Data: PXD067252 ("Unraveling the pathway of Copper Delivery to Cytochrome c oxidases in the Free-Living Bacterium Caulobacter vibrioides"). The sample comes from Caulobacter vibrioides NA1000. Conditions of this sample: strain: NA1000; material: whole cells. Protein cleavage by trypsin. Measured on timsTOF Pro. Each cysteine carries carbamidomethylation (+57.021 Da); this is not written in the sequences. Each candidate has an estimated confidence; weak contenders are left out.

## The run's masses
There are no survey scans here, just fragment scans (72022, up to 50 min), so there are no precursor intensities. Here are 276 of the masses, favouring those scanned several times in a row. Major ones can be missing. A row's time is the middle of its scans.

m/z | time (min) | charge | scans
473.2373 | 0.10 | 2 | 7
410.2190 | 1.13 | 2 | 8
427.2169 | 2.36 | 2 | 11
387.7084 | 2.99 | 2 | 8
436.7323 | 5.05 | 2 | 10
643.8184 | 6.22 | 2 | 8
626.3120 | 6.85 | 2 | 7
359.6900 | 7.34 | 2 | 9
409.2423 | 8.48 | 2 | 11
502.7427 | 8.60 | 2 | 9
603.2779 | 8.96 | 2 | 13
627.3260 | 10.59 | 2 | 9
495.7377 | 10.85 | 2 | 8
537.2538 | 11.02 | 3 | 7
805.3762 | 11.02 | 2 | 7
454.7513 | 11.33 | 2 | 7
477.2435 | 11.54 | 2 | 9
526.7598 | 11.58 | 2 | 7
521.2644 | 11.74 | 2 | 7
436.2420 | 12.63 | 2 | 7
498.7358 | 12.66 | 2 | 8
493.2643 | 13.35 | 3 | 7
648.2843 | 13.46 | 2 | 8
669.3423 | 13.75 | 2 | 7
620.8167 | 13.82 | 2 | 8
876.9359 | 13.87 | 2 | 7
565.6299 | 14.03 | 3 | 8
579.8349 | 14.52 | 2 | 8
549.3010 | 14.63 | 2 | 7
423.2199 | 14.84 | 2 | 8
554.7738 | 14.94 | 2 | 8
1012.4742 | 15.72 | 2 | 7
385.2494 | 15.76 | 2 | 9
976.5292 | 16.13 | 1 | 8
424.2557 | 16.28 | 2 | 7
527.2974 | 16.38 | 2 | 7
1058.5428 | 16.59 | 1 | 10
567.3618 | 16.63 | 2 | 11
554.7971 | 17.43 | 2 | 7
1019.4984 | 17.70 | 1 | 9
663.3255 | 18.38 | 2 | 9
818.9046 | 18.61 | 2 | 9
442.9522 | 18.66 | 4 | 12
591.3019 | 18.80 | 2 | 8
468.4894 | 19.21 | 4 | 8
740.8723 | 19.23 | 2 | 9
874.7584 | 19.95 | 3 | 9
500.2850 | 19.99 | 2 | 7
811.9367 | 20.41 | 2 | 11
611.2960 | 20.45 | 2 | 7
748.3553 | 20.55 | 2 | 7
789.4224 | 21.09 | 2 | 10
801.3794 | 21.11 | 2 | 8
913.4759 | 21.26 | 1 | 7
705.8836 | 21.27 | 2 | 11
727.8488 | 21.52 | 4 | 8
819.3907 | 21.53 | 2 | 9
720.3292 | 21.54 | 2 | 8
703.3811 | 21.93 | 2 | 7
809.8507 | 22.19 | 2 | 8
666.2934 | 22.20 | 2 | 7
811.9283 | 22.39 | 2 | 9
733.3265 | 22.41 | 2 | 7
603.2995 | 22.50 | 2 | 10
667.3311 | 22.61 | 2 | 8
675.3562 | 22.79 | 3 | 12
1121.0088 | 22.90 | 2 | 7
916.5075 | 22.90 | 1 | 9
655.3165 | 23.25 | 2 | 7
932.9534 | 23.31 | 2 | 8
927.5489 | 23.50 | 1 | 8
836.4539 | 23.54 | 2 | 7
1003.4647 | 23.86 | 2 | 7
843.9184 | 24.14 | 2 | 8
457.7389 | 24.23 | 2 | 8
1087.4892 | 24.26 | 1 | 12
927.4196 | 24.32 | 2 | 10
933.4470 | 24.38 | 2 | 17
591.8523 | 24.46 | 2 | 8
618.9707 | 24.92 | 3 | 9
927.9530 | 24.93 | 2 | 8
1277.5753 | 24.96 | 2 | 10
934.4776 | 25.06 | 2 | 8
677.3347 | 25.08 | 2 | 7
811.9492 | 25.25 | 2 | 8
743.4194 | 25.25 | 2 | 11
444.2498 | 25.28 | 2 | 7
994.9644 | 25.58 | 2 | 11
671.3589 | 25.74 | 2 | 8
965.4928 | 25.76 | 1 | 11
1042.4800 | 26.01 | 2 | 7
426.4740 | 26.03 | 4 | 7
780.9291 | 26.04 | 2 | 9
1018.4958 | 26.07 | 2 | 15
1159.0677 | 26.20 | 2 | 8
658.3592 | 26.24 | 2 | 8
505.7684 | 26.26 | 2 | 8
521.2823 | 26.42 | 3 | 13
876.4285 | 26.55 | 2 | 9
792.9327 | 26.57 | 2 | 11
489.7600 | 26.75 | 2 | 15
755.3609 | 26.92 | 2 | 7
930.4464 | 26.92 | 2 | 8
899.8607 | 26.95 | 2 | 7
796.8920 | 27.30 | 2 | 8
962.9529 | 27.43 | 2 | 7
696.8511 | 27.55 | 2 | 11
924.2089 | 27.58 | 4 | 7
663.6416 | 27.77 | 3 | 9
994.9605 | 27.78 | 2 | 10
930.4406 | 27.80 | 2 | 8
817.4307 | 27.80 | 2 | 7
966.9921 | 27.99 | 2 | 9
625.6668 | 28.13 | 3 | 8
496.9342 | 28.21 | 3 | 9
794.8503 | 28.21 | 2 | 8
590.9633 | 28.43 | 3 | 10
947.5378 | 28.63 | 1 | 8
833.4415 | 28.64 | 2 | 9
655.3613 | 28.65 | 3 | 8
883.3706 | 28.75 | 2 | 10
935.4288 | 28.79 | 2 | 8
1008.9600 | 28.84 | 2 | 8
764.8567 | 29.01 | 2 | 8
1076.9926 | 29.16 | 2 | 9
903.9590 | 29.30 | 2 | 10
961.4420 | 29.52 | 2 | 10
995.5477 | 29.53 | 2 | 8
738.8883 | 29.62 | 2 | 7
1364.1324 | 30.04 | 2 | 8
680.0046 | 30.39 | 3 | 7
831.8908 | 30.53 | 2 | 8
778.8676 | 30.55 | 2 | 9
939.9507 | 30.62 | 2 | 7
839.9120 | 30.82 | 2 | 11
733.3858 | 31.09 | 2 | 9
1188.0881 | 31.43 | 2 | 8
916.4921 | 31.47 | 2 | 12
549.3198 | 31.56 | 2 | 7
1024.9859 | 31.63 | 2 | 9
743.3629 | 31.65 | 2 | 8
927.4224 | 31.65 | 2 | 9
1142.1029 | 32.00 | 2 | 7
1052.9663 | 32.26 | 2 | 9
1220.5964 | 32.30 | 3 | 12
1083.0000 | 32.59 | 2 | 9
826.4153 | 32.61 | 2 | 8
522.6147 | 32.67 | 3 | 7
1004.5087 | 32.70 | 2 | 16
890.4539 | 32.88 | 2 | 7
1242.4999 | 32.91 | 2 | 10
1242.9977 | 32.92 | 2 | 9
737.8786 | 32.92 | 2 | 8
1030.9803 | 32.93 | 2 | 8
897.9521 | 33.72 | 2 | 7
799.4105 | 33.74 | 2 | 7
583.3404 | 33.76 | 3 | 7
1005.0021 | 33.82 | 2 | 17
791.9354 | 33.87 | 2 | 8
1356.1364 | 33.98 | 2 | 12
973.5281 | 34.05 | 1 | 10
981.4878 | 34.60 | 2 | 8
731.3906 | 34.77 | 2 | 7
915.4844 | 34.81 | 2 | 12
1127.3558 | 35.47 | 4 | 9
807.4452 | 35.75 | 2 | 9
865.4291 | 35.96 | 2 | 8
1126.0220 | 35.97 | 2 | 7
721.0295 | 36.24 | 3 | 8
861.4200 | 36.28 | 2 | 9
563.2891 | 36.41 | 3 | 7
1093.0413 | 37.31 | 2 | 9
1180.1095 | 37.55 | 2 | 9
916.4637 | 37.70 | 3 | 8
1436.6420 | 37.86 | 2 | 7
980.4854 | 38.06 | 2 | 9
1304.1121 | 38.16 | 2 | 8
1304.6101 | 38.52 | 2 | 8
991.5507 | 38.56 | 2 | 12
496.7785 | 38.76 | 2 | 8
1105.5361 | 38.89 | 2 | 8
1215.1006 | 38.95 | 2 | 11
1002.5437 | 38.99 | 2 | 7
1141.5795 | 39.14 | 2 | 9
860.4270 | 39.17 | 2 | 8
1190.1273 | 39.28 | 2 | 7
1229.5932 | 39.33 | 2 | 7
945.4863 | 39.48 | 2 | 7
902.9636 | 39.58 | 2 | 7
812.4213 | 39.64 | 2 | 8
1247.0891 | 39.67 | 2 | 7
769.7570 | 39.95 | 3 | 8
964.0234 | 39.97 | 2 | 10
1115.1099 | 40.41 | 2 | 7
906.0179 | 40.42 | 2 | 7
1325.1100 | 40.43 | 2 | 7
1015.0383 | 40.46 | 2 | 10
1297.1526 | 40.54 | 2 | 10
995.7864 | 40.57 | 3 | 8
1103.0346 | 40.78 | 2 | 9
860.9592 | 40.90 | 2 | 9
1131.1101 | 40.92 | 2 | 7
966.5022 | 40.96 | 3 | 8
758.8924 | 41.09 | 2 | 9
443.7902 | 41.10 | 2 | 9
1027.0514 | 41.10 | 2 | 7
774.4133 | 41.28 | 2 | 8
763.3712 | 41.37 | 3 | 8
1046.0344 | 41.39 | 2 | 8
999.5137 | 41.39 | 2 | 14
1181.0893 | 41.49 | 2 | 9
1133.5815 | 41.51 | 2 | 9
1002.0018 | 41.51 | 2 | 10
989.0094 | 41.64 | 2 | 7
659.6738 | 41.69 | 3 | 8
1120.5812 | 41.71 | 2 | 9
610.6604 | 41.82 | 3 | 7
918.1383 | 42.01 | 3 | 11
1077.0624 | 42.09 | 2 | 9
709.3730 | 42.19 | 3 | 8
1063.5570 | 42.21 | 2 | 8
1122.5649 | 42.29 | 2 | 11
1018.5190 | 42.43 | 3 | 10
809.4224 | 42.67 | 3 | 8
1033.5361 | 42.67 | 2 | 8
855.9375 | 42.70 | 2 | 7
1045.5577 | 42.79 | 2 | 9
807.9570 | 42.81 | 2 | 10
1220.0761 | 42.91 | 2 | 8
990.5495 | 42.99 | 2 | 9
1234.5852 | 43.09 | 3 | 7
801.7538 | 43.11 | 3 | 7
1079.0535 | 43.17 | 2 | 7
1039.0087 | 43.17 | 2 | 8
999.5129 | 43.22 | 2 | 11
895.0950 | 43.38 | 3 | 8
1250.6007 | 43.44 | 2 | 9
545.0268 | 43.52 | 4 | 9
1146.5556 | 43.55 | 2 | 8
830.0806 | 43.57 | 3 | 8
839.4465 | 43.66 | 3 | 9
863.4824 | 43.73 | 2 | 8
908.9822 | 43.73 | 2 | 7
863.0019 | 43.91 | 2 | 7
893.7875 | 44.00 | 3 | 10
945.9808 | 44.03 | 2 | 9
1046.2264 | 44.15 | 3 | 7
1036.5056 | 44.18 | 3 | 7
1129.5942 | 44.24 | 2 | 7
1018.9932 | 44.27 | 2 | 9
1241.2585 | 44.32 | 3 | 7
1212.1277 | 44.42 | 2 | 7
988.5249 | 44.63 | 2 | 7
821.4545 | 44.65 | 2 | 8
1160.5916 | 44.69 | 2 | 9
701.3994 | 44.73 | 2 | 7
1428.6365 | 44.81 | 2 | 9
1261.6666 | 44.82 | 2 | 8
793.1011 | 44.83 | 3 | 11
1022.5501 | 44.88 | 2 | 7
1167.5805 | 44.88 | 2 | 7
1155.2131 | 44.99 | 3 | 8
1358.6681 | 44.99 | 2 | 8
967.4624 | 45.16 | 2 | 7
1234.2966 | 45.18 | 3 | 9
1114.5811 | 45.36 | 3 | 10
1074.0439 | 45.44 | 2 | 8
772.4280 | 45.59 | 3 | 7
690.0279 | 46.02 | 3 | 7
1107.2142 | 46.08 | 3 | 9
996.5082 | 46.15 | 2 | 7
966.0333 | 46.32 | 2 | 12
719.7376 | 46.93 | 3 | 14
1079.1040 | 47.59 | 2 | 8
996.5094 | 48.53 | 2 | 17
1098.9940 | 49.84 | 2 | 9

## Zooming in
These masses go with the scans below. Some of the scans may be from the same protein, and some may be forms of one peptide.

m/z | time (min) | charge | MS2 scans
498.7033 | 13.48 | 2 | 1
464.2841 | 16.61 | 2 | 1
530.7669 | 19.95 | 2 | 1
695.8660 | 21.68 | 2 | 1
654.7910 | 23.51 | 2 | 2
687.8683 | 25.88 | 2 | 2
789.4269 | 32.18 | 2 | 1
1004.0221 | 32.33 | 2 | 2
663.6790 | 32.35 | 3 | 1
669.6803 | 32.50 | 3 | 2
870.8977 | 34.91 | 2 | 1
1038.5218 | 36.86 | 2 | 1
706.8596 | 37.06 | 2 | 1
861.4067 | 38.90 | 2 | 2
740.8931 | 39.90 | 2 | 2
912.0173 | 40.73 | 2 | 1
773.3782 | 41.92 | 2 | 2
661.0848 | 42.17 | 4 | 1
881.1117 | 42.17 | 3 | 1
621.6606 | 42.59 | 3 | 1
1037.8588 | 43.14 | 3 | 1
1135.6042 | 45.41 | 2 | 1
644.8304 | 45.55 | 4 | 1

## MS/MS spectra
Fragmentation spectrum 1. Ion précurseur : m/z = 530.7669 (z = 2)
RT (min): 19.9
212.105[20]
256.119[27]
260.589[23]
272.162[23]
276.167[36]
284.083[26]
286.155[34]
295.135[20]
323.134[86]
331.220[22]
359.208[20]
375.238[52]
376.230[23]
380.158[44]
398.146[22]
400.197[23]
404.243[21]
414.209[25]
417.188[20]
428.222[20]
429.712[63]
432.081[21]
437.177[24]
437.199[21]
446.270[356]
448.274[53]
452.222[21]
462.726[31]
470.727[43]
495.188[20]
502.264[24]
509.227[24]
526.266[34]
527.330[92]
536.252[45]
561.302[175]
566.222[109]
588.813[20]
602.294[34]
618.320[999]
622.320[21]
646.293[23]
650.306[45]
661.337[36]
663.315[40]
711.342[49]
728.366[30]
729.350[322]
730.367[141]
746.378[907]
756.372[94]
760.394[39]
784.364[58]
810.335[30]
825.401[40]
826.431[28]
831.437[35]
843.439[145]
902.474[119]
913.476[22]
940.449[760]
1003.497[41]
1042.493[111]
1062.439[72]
Fragment matches: none
Possible identities: no peptide assigned

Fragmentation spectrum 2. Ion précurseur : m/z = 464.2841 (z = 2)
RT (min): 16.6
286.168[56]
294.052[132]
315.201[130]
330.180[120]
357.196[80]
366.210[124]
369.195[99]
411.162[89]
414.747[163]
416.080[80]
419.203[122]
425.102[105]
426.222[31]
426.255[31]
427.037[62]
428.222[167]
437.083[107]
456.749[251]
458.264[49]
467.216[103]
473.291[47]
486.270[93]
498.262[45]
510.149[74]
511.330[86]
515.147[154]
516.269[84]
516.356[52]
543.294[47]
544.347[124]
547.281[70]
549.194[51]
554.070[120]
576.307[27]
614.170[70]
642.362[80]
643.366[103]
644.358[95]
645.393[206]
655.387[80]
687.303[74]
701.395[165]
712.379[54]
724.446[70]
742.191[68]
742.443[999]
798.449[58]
Fragment matches: y5 = 544.347; y6 +T = 645.393; y7 +P = 742.443; b7 = 724.446; b4-H2O = 366.210
Possible identities: {"GKPTVQLGK": "98%"}
From: HipB transcriptional regulator (CCNA_00481, A0A0H3C5I2)

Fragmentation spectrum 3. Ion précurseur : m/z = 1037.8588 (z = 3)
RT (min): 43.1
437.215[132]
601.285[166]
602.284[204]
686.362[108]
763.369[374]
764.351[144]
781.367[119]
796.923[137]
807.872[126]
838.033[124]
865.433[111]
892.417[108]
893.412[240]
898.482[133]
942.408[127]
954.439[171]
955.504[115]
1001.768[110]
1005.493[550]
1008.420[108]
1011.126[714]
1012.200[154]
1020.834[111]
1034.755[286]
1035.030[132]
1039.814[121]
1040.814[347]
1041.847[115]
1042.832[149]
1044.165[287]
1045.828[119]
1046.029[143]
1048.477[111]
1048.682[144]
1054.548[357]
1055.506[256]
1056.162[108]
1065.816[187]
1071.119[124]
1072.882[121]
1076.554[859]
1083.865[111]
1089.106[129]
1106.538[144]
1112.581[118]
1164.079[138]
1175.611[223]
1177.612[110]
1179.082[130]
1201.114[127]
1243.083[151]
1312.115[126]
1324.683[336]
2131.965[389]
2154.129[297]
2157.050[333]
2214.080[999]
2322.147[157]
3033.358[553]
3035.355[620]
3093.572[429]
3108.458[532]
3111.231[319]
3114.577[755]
Fragment matches: y3 +FDR = 437.215; y7 = 763.369; y8 +E = 892.417; y9 +I = 1005.493; y10 +T = 1106.538; y19 = 2157.050; y20 +G = 2214.080; y21++ +L = 1164.079; b6 = 601.285; b9 +IAL = 898.482; b10 +G = 955.504
Possible identities: {"AELSEAIALGPEHVSPYQLTIEPGTAFDR": "90%"}
From: Heme chaperone HemW (CCNA_00144, A0A0H3C631)

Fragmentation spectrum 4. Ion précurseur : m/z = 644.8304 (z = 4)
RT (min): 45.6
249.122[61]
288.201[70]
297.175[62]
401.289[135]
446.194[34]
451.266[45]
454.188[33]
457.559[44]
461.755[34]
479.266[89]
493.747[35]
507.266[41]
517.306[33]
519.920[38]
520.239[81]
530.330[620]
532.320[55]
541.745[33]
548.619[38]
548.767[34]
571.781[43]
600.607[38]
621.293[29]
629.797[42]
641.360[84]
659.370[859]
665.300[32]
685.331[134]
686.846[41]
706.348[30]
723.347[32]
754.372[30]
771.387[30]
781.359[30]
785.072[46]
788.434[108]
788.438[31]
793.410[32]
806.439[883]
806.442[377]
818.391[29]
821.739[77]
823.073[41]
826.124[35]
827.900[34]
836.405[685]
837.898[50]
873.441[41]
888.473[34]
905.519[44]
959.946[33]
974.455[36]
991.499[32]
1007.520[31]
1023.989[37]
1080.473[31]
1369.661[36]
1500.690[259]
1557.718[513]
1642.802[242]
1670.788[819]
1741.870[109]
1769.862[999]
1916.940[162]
Fragment matches: none
Possible identities: unassigned
Some peaks fit a peptide that may have been co-isolated: IDLHPEAVDNHQMGLVFEELIR [z=4] - y2 = 288.201; y3 = 401.289; y4 = 530.330; y5 = 659.370; y6 = 806.442; b13 = 1500.690; b14 = 1557.718; b15 = 1670.788; b16 = 1769.862; b17 = 1916.940

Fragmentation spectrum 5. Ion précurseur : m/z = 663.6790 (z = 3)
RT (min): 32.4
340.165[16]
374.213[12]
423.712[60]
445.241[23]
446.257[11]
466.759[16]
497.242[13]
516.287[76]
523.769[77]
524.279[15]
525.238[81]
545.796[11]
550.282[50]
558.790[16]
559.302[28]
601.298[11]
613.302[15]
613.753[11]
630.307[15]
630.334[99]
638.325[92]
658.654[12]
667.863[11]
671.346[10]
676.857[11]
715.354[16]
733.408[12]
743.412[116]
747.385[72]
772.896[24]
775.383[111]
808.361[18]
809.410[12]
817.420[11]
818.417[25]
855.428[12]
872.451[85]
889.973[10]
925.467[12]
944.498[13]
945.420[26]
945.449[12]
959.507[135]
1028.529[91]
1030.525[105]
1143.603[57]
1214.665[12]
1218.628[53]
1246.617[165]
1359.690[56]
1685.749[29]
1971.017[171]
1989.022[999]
Fragment matches: y3 +QAR = 374.213; y5 +AA = 516.287; y6 +N = 630.334; y7 +L = 743.412; y8 +E = 872.451; y10 +SA = 1030.525; y11 +L = 1143.603; y12 +A = 1214.665; b3 +QT[Dehydrated]Q = 340.165; b5 +GQ = 525.238; b6 +L = 638.325; b7 +H = 775.383; b8++ +A = 423.712; b9 +L = 959.507; b10++ +S = 523.769; b11++ +A = 559.302; b12 +E = 1246.617; b13 +L = 1359.690; b15++ +NA = 772.896; y6-NH3 = 613.302; y8-NH3 = 855.428; y9-H2O = 925.467; b10-H2O = 1028.529; b11-H2O++ = 550.282; b13-H2O++ = 671.346; a5 = 497.242; a7 = 747.385; p = 1989.022
Possible identities: {"QT[Dehydrated]QGQLHALSAELNAAQAR": "80%", "anything else": "20%"}
From: Methyltransferase (CCNA_01056, A0A0H3C6D5), if the peptide is right

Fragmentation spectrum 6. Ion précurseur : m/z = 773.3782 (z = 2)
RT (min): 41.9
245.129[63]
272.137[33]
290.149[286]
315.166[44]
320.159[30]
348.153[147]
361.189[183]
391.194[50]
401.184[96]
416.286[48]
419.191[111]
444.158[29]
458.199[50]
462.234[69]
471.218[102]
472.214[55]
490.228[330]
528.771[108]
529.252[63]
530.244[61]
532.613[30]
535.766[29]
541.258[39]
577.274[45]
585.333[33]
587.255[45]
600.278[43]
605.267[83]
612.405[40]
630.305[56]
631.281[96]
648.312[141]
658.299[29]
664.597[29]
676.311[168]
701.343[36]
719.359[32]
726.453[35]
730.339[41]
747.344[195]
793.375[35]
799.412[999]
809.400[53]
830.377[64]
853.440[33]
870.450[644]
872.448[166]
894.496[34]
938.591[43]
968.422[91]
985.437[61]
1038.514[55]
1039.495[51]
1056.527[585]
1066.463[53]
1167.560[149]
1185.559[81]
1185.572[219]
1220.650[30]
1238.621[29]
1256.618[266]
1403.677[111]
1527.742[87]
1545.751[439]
Fragment matches: none
Possible identities: unassigned
Some peaks fit a peptide that may have been co-isolated: EFDDNKVHLSLTANPSHLEIVNPVVIGK [z=4] - y4 = 416.286; y6 = 612.405; y7 = 726.453; b8 = 985.437; b10 = 1185.559

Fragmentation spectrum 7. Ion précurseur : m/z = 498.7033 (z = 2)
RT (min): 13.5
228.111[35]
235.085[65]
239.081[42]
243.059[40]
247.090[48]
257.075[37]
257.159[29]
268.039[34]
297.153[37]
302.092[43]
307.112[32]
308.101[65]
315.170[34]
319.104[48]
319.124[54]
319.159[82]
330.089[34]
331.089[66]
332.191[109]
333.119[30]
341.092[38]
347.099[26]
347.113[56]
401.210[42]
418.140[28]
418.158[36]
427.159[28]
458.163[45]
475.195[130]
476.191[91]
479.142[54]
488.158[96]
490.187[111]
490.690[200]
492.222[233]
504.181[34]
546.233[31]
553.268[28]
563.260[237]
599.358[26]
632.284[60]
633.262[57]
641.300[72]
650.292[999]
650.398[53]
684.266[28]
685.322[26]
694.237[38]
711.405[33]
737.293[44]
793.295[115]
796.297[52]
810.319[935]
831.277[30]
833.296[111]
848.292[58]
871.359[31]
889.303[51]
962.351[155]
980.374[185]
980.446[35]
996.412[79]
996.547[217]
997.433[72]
Fragment matches: y3 +GQK = 332.191; y4 +C = 492.222; y5 +A = 563.260; y6 +S = 650.292; y7 +C = 810.319; b2 +WC = 347.113; y2-H2O = 257.159; y3-NH3 = 315.170; y4-NH3 = 475.195; y5-NH3 = 546.233; y6-H2O = 632.284; y6-NH3 = 633.262; y7-NH3 = 793.295; a2 = 319.124; p-NH3++ = 490.187; internal CSA = 319.104
Possible identities: {"WCSACGQK": "99%"}
From: NAD(+) diphosphatase (CCNA_00267, A0A0H3C5J2)

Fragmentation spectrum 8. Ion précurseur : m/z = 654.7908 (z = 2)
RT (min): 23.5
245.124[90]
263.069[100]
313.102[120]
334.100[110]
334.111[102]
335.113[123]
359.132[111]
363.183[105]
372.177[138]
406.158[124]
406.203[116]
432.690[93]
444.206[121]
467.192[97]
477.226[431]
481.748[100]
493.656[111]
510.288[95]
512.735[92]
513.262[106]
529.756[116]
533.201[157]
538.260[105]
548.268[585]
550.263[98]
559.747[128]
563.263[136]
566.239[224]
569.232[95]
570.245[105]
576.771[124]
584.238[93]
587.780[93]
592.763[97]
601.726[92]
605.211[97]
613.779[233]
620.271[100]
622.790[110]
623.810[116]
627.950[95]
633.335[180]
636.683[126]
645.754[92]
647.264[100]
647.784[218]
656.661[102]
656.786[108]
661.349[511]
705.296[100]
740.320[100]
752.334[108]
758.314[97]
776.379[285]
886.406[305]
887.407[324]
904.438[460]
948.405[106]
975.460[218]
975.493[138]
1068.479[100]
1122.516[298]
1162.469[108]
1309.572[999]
Fragment matches: y3 +SEK = 363.183; y5 +GG = 477.226; y6 +A = 548.268; y7 +L = 661.349; y8 +D = 776.379; y9 +Q = 904.438; y10 +A = 975.460; y11 +M[Oxidation] = 1122.516; b3 +ADM[Oxidation] = 334.111; b5 +AQ = 533.201; b12 = 1162.469; y9-NH3 = 887.407; y9-NH3++ = 444.206; p-CH4SO++ = 622.790
Possible identities: {"ADM[Oxidation]AQDLAGGSEK": "99%"}
From: NAD(+) diphosphatase (CCNA_00267, A0A0H3C5J2)

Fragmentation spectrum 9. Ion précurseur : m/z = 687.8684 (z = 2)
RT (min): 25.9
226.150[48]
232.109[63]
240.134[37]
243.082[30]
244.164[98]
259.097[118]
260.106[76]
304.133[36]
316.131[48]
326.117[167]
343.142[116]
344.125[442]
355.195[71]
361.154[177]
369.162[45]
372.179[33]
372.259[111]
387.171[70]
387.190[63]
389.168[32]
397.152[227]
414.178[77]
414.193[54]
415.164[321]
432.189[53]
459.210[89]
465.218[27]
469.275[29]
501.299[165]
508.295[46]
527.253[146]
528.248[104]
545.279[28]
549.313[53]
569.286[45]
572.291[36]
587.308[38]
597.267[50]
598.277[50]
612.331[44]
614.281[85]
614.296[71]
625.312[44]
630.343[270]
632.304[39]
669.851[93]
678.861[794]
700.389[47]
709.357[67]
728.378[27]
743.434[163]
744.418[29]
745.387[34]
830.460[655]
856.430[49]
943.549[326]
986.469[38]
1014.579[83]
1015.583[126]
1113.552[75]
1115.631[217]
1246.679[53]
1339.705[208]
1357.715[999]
Fragment matches: y2 +PK = 244.164; y3 +K = 372.259; y4 +E = 501.299; y5 +E = 630.343; y6 +I = 743.434; y7 +S = 830.460; y8 +L = 943.549; y9 +A = 1014.579; y10 +T = 1115.631; y11 +M = 1246.679; b2 +QM = 260.106; b3 +T = 361.154; b4 +A = 432.189; b5 +L = 545.279; b6 +S = 632.304; b7 +I = 745.387; y5-H2O = 612.331; y10-H2O++ = 549.313; b2-NH3 = 243.082; b3-H2O = 343.142; b3-NH3 = 344.125; b4-H2O = 414.178; b4-NH3 = 415.164; b5-NH3 = 528.248; b6-H2O = 614.296; b7-NH3 = 728.378; b8-H2O = 856.430; b10-H2O = 1113.552; a2 = 232.109; p-H2O++ = 678.861; internal MTA = 304.133; internal EKP = 355.195; internal IEE = 372.179; internal SIEE = 459.210
Possible identities: {"QMTALSIEEKPK": "99%"}
From: Glucose-1-phosphate thymidylyltransferase (CCNA_01199, A0A0H3C7C7)

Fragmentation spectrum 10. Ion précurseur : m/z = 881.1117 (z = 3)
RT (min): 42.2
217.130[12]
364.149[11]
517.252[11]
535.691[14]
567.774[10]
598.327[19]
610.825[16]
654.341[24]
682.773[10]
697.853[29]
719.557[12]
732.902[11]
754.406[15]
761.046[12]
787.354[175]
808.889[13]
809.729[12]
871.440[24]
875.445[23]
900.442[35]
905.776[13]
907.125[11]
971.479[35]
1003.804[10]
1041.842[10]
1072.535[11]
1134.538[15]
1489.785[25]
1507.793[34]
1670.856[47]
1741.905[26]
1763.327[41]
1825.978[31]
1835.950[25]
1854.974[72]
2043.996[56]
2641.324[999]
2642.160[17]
Fragment matches: y7 = 787.354; y8 +L = 900.442; y9 +A = 971.479; y10 +Y = 1134.538; y10++ = 567.774; y19 = 2043.996; b5 = 598.327; b11++ = 610.825; b12++ +S = 654.341; b13++ +S = 697.853; b14 +L = 1507.793; b14++ = 754.406; b15 +Y = 1670.856; b16 +A = 1741.905; b16++ = 871.440; b17 +L = 1854.974; b14-H2O = 1489.785; p-NH3+++ = 875.445; p = 2641.324
Possible identities: {"LTFHVSDIIGHSSLYALPDAEEAR": "90%"}
From: Methyltransferase (CCNA_01056, A0A0H3C6D5)

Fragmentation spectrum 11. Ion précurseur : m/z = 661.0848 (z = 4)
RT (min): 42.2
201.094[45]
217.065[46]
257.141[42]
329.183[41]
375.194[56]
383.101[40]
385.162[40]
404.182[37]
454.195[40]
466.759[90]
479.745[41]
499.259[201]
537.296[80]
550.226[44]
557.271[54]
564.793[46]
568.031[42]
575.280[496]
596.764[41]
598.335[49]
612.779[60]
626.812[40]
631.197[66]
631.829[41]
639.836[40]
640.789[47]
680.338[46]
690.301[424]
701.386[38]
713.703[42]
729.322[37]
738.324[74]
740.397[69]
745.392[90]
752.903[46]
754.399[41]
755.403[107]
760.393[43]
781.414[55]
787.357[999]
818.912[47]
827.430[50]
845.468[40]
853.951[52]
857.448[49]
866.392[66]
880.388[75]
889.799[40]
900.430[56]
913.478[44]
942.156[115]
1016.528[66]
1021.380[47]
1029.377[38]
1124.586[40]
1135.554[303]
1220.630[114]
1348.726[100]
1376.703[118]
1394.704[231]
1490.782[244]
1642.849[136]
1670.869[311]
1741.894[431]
The same neutral mass as scan 10, at another charge and at about the same time. Recurring here: scan 10's b5, b14++, b15, b16, y7 and y8.
Fragment matches: y3 +EAR = 375.194; y5 +AE = 575.280; y6 +D = 690.301; y7 +P = 787.357; y8 +L = 900.430; b4 = 499.259; b5 +V = 598.335; b8 +SDI = 913.478; b11 +IGH = 1220.630; b13 +SS = 1394.704; b14++ +L = 754.399; b15 +Y = 1670.869; b16 +A = 1741.894; y5-H2O = 557.271; b13-H2O = 1376.703; b14-H2O++ = 745.392; a15 = 1642.849
Possible identities: {"LTFHVSDIIGHSSLYALPDAEEAR": "99%"}
From: Methyltransferase (CCNA_01056, A0A0H3C6D5)

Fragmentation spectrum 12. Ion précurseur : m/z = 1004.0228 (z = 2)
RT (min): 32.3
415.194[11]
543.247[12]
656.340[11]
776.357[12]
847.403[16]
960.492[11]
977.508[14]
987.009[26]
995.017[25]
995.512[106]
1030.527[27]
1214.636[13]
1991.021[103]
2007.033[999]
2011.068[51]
Fragment matches: y10 = 1030.527; y12 +AL = 1214.636; b4 = 415.194; b5 +Q = 543.247; b6 +L = 656.340; b9 +HAL = 977.508; b7-NH3 = 776.357; b8-NH3 = 847.403; b9-NH3 = 960.492; p-H2O++ = 995.017; p-NH3++ = 995.512; p = 2007.033
Possible identities: {"QTQGQLHALSAELNAAQAR": "90%"}
From: Methyltransferase (CCNA_01056, A0A0H3C6D5)

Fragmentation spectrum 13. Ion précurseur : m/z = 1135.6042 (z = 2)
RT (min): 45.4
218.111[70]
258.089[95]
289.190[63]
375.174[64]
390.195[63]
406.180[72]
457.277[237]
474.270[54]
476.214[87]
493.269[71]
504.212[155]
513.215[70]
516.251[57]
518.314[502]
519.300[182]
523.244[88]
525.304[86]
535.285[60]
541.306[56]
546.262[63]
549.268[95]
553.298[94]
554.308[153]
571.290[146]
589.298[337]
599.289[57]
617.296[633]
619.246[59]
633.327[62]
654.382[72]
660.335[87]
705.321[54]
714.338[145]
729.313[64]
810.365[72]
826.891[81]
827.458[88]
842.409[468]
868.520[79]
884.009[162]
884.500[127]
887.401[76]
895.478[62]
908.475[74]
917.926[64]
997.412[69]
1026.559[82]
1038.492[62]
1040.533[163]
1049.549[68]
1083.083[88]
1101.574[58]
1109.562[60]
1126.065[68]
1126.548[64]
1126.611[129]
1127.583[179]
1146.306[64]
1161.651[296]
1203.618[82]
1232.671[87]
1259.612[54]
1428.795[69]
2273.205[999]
Fragment matches: y4 = 518.314; y10 = 1161.651; y11 +A = 1232.671; y13 +PV = 1428.795; y15++ +PQ = 827.458; y16++ +L = 884.009; y19++ +GVE = 1026.559; b4 = 375.174; b5 +E = 504.212; b6 +L = 617.296; b7 +P = 714.338; b8 +Q = 842.409; b11 +PVA = 1109.562; b3-H2O = 258.089; b6-CH4SO = 553.298; b6-H2O = 599.289; a5 = 476.214; a6 = 589.298; p-H2O++ = 1126.611
Possible identities: {"AM[Oxidation]GVELPQPVAPVANYVPFVR": "90%"}
From: Endoribonuclease L-PSP (CCNA_02241, A0A0H3CA66)

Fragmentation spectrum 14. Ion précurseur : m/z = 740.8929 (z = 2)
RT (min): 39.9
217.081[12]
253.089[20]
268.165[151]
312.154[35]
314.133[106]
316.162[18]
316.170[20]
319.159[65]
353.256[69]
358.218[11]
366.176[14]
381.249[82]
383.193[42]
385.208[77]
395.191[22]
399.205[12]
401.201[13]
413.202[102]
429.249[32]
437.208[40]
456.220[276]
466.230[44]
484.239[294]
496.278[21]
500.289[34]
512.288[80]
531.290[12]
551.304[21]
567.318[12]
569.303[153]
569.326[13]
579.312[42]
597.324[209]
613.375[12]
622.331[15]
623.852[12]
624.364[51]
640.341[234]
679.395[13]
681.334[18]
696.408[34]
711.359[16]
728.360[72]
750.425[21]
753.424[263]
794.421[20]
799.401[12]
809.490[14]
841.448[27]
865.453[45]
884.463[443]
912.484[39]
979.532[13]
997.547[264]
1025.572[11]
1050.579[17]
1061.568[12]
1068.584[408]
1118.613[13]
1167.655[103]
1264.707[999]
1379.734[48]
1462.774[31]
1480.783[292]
Fragment matches: y3 +DGK = 319.159; y4 +H = 456.220; y5 +I = 569.303; y6 +A = 640.341; y7 +L = 753.424; y8 +M = 884.463; y9 +I = 997.547; y10 +A = 1068.584; y11 +V = 1167.655; y12 +P = 1264.707; y13 +D = 1379.734; b2 +TD = 217.081; b3 +P = 314.133; b4 +V = 413.202; b5 +A = 484.239; b6 +I = 597.324; b7 +M = 728.360; b8 +L = 841.448; b9 +A = 912.484; b10 +I = 1025.572; y6-H2O = 622.331; y9-H2O = 979.532; y10-H2O = 1050.579; y12-H2O++ = 623.852; b4-H2O = 395.191; b5-H2O = 466.230; b6-H2O = 579.312; a4 = 385.208; a6 = 569.326; p = 1480.783; internal PVA = 268.165; internal DPV = 312.154; internal AIM = 316.170; internal IML = 358.218; internal IHD = 366.176; internal PVAI = 381.249; internal DPVA = 383.193; internal PVAIM = 512.288
Possible identities: {"TDPVAIMLAIHDGK": "99%"}
From: NAD(+) diphosphatase (CCNA_00267, A0A0H3C5J2)

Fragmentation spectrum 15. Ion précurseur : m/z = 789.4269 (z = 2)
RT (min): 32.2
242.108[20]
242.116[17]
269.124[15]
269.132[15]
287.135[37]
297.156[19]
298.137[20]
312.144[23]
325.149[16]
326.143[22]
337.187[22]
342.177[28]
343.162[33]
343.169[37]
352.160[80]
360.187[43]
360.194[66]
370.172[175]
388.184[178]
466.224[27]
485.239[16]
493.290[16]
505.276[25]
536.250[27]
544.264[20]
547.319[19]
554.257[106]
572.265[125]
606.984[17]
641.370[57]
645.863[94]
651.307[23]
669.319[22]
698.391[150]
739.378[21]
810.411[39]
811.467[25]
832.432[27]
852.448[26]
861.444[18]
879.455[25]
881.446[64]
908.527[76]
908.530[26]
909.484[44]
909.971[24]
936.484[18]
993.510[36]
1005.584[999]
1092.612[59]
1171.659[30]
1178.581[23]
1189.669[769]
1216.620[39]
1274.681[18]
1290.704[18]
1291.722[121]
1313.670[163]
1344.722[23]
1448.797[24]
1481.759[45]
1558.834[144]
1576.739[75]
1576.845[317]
Fragment matches: none
Possible identities: no confident match
Some peaks fit a peptide that may have been co-isolated: AGSATPSPPIGPALGQR [z=2] - b4 = 287.135; b5 = 388.184; b6 = 485.239; b7 = 572.265; y6 = 641.370; b8 = 669.319; y7 = 698.391; b10 = 879.455; y9 = 908.530; b11 = 936.484; y10 = 1005.584; y11 = 1092.612; y12 = 1189.669; b15 = 1274.681

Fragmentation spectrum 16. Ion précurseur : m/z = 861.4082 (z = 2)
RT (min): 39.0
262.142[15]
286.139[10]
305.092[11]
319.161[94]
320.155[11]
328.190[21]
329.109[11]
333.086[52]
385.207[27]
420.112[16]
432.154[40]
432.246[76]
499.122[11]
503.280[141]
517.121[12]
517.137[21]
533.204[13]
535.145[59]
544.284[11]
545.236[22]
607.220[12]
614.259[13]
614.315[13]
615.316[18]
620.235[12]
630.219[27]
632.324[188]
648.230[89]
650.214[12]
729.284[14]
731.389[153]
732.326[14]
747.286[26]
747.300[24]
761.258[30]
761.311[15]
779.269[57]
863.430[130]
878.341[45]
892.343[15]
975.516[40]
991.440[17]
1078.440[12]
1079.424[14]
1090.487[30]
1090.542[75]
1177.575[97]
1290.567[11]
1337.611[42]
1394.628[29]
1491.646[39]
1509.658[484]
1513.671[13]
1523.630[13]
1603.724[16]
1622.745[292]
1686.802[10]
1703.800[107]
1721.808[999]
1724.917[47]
Fragment matches: y2 +DK = 262.142; y3 +G = 319.161; y4 +L = 432.246; y5 +A = 503.280; y6 +E = 632.324; y7 +V = 731.389; y9 +LM = 975.516; y10 +D = 1090.542; y11 +S = 1177.575; y12 +C = 1337.611; y13 +G = 1394.628; y14 +N[Deamidated] = 1509.658; y15 +I = 1622.745; b3 +VIN[Deamidated] = 328.190; b4 +G = 385.207; b5 +C = 545.236; b7 +SD = 747.300; b10 +LMV = 1090.487; b12 +EA = 1290.567; y6-H2O = 614.315; y14-H2O = 1491.646; b6-H2O = 614.259; b7-H2O = 729.284; p = 1721.808; internal IN[Deamidated]G = 286.139; internal GCS = 305.092; internal N[Deamidated]GC = 333.086
Possible identities: {"VIN[Deamidated]GCSDLMVEALGDK": "98%"}
From: Endoribonuclease L-PSP (CCNA_02241, A0A0H3CA66)

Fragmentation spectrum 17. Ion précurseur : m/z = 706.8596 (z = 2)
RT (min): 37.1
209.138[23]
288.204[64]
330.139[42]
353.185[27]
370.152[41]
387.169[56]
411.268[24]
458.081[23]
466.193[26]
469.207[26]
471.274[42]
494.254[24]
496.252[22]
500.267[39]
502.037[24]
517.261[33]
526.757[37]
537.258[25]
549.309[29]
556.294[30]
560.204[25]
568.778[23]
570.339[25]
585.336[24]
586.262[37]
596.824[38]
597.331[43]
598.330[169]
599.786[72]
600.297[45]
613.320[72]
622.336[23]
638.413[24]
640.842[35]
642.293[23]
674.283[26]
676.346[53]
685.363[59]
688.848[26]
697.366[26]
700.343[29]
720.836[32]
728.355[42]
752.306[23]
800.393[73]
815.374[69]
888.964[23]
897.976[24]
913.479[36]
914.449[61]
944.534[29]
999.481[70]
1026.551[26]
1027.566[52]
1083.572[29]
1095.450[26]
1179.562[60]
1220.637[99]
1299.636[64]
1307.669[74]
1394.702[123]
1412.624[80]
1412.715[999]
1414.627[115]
Relative to scan 11, this peptide measures about 1228.61 Da lighter. Recurring here: that scan's b5, b8 and b11.
Fragment matches: y3 +HSS = 330.139; y4 +G = 387.169; y6 +II = 613.320; y7 +D = 728.355; y8 +S = 815.374; y9 +V = 914.449; y11++ +FH = 599.786; y12 +T = 1299.636; b5 = 598.330; b6 +S = 685.363; b7 +D = 800.393; b8 +I = 913.479; b9 +I = 1026.551; b10 +G = 1083.572; b11 +H = 1220.637; b12 +S = 1307.669; y10-H2O++ = 517.261; a5 = 570.339; p = 1412.715
Possible identities: {"LTFHVSDIIGHSS": "99%"}
From: Methyltransferase (CCNA_01056, A0A0H3C6D5)

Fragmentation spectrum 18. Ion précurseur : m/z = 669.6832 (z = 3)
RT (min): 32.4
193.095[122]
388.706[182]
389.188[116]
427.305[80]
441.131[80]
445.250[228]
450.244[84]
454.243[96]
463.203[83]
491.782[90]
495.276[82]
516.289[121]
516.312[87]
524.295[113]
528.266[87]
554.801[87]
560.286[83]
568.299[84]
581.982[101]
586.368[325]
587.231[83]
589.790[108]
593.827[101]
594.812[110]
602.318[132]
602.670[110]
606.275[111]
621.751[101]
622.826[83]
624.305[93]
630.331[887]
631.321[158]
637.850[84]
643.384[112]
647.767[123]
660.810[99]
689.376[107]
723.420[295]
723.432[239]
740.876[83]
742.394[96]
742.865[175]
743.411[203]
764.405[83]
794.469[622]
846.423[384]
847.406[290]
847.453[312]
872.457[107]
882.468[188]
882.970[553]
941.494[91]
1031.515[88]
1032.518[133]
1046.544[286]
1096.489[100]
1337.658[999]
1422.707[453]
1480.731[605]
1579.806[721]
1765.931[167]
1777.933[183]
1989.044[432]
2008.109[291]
Fragment matches: y4 = 445.250; y5 +A = 516.289; y6 +N = 630.331; y7 +L = 743.411; y8 +E = 872.457; y17 = 1777.933; b11++ = 568.299; b8-H2O = 846.423; b8-NH3 = 847.406; b10-H2O = 1046.544; b12-NH3++ = 624.305; internal QLHA = 450.244
Possible identities: {"QTQGQLHALSAELNAAQAR": "90%"}
From: Methyltransferase (CCNA_01056, A0A0H3C6D5)
Likely interfering peptide: KIAIVGYGSQGHAHALNLR [z=3] - y5 = 586.368; y6 = 723.420; y14 = 1480.731; y15 = 1579.806

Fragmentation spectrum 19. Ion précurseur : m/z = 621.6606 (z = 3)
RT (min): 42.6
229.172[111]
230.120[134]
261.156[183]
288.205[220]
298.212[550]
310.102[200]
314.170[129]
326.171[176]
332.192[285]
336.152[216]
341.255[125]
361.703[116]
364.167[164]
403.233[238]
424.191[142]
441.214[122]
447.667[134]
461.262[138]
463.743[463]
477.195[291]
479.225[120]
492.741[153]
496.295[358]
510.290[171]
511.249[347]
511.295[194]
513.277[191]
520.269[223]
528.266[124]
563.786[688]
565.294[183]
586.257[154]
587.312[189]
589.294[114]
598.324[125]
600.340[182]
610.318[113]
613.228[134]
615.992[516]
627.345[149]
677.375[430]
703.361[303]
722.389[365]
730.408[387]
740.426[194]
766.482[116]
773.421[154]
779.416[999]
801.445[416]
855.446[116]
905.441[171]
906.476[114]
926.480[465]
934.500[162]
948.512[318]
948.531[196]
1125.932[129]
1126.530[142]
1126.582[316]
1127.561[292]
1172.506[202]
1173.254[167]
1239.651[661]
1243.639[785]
Fragment matches: y4 = 496.295; y6 +PE = 722.389; y6++ = 361.703; y7 +G = 779.416; y8 +F = 926.480; y8++ = 463.743; y9++ +E = 528.266; y10 +A = 1126.582; y10++ = 563.786; y11 +I = 1239.651; b5 = 511.249; b3-NH3 = 310.102; p-NH3+++ = 615.992; internal LAI = 298.212; internal IAE = 314.170; internal PDL = 326.171; internal PDLAI = 510.290
Possible identities: {"NPDLAIIAEFGPEHLAR": "65%", "NPDLAILAEFGPEHLAR": "30%"}
The sequence fits with Ile and with Leu.
From: Methyltransferase (CCNA_01056, A0A0H3C6D5)

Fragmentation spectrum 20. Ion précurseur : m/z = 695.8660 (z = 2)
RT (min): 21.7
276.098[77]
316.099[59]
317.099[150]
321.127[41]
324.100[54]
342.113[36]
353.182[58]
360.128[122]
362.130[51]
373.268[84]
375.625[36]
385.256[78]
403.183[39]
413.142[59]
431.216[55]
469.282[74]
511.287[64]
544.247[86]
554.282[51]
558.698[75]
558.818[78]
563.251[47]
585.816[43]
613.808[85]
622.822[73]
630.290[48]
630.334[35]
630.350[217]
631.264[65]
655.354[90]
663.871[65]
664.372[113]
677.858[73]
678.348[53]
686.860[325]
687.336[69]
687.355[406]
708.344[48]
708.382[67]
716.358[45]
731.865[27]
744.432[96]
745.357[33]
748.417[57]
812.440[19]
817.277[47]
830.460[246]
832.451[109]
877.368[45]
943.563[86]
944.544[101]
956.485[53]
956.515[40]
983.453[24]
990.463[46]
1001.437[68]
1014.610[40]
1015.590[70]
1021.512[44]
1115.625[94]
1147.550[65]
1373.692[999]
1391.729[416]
Relative to scan 9, the neutral mass is about 16.00 Da heavier. The peaks in common include that scan's y5, y7, y8 and y10. Moved by the same mass: scan 9's b2 to 276.098.
Fragment matches: y5 = 630.350; y7 +SI = 830.460; y8 +L = 943.563; y10 +TA = 1115.625; b2 +QM[Oxidation] = 276.098; b10 = 1147.550; b11++ +P = 622.822; y7-H2O = 812.440; b3-NH3 = 360.128; b5-NH3 = 544.247; b6-H2O = 630.290; b6-NH3 = 631.264; b11-H2O++ = 613.808; p-H2O++ = 686.860; p-NH3++ = 687.355
Possible identities: {"QM[Oxidation]TALSIEEKPK": "99%"}
From: Glucose-1-phosphate thymidylyltransferase (CCNA_01199, A0A0H3C7C7)

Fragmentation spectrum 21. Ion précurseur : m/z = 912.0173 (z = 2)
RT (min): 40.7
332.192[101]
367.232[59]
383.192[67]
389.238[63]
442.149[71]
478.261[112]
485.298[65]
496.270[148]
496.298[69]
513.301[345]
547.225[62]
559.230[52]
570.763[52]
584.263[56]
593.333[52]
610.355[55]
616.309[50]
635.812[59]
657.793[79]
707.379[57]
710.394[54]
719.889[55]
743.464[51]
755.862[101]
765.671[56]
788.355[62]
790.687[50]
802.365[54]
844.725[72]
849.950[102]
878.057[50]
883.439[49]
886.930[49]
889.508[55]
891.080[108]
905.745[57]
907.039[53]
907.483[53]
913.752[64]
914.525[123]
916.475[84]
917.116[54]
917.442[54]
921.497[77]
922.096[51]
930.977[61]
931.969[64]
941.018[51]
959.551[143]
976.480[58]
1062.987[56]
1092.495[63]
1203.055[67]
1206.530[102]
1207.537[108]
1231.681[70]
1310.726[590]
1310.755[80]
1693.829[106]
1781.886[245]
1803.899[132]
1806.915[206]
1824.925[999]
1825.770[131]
Fragment matches: y3 +LEK = 389.238; y12 = 1310.726; b5 = 513.301; b6 +P = 610.355; b4-H2O = 367.232; b5-NH3 = 496.270; b6-NH3 = 593.333; b9-H2O = 889.508
Possible identities: {"LGITQPPLSQSIQALEK": "90%"}
From: HTH-type transcriptional regulator IlvR (ilvR, P52670)

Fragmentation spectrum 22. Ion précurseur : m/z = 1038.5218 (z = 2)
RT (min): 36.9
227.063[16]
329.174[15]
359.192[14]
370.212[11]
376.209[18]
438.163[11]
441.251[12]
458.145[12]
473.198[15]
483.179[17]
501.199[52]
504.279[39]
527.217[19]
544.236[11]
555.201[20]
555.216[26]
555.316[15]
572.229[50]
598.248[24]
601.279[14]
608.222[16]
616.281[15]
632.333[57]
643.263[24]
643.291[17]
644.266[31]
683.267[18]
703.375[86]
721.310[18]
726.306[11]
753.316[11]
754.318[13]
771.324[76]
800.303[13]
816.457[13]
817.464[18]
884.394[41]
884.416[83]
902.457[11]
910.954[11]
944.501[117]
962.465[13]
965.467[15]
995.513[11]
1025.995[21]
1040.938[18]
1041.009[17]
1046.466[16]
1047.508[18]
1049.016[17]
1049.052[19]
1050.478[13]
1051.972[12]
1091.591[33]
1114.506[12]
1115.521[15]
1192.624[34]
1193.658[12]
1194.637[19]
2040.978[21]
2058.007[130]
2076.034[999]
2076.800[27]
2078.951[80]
Fragment matches: y4 = 504.279; y5 +Q = 632.333; y6 +A = 703.375; y7 +L = 816.457; y8 +Q = 944.501; y9 +F = 1091.591; y10 +T = 1192.624; b5 = 501.199; b6 +A = 572.229; b7 +A = 643.263; b8 +Q = 771.324; b9 +L = 884.416; y3-NH3 = 359.192; b5-H2O = 483.179; b6-NH3 = 555.201; b8-H2O = 753.316; b11-H2O = 1114.506; b11-NH3 = 1115.521; a5 = 473.198; a6 = 544.236; p = 2076.034
Possible identities: {"AGQEDAAQLTFQLAQQQTK": "99%"}
From: Uncharacterized protein (CCNA_03102, A0A0H3CCD8)

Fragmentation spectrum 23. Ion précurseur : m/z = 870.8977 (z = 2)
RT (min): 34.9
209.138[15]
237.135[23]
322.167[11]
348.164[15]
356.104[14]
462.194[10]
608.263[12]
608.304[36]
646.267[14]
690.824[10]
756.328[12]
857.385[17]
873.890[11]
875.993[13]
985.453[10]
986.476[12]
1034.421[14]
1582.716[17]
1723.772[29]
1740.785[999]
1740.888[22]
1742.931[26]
Fragment matches: y6 = 608.304; y9 +DYV = 985.453; b2 +HV = 237.135; b6 = 756.328; b8 +DY = 1034.421; b3-H2O = 348.164; a2 = 209.138; p = 1740.785
Possible identities: {"HVEENFDYVGDAFAK": "90%"}
From: DUF1178 domain-containing protein (CCNA_00870, A0A0H3C6Q1)

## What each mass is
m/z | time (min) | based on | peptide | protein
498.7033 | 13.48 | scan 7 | WCSACGQK | NAD(+) diphosphatase (A0A0H3C5J2)
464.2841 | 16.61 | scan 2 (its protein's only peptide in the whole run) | GKPTVQLGK | HipB transcriptional regulator (A0A0H3C5I2) (rests on one peptide)
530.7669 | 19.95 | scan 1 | unknown | -
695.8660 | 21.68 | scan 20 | QM[Oxidation]TALSIEEKPK | Glucose-1-phosphate thymidylyltransferase (A0A0H3C7C7)
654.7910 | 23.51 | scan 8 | ADM[Oxidation]AQDLAGGSEK | NAD(+) diphosphatase (A0A0H3C5J2)
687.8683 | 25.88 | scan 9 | QMTALSIEEKPK | Glucose-1-phosphate thymidylyltransferase (A0A0H3C7C7)
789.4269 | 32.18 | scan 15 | unknown | -
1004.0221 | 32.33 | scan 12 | QTQGQLHALSAELNAAQAR | Methyltransferase (A0A0H3C6D5)
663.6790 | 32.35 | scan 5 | QT[Dehydrated]QGQLHALSAELNAAQAR (uncertain) | Methyltransferase (A0A0H3C6D5), if the peptide is right
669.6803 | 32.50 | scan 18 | QTQGQLHALSAELNAAQAR | Methyltransferase (A0A0H3C6D5)
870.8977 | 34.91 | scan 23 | HVEENFDYVGDAFAK | DUF1178 domain-containing protein (A0A0H3C6Q1)
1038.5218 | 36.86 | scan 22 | AGQEDAAQLTFQLAQQQTK | Uncharacterized protein (A0A0H3CCD8)
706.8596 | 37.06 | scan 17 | LTFHVSDIIGHSS | Methyltransferase (A0A0H3C6D5)
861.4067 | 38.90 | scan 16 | VIN[Deamidated]GCSDLMVEALGDK | Endoribonuclease L-PSP (A0A0H3CA66)
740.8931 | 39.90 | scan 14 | TDPVAIMLAIHDGK | NAD(+) diphosphatase (A0A0H3C5J2)
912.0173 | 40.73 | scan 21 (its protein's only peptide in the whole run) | LGITQPPLSQSIQALEK | ilvR (rests on one peptide)
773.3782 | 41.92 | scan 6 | unknown | -
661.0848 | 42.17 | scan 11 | LTFHVSDIIGHSSLYALPDAEEAR | Methyltransferase (A0A0H3C6D5)
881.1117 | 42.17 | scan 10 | LTFHVSDIIGHSSLYALPDAEEAR | Methyltransferase (A0A0H3C6D5)
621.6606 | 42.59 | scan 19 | NPDLAIIAEFGPEHLAR (I or L uncertain) | Methyltransferase (A0A0H3C6D5)
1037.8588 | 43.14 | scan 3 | AELSEAIALGPEHVSPYQLTIEPGTAFDR | Heme chaperone HemW (A0A0H3C631)
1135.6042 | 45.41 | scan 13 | AM[Oxidation]GVELPQPVAPVANYVPFVR | Endoribonuclease L-PSP (A0A0H3CA66)
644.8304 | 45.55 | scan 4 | unknown | -

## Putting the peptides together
- Scans 7, 8 and 14: 3 peptides of NAD(+) diphosphatase (CCNA_00267, A0A0H3C5J2). These scans cover residues 69-81, 148-155 and 178-191 of its 313 residues.
- Scans 10, 11, 12, 17, 18 and 19: 4 peptides of Methyltransferase (CCNA_01056, A0A0H3C6D5). These scans cover residues 77-95, 292-315 and 358-374 of its 435 residues. Scan 5 may belong here too.
- Scans 13 and 16: 2 peptides of Endoribonuclease L-PSP (CCNA_02241, A0A0H3CA66). These scans cover residues 12-32 and 112-127 of its 155 residues.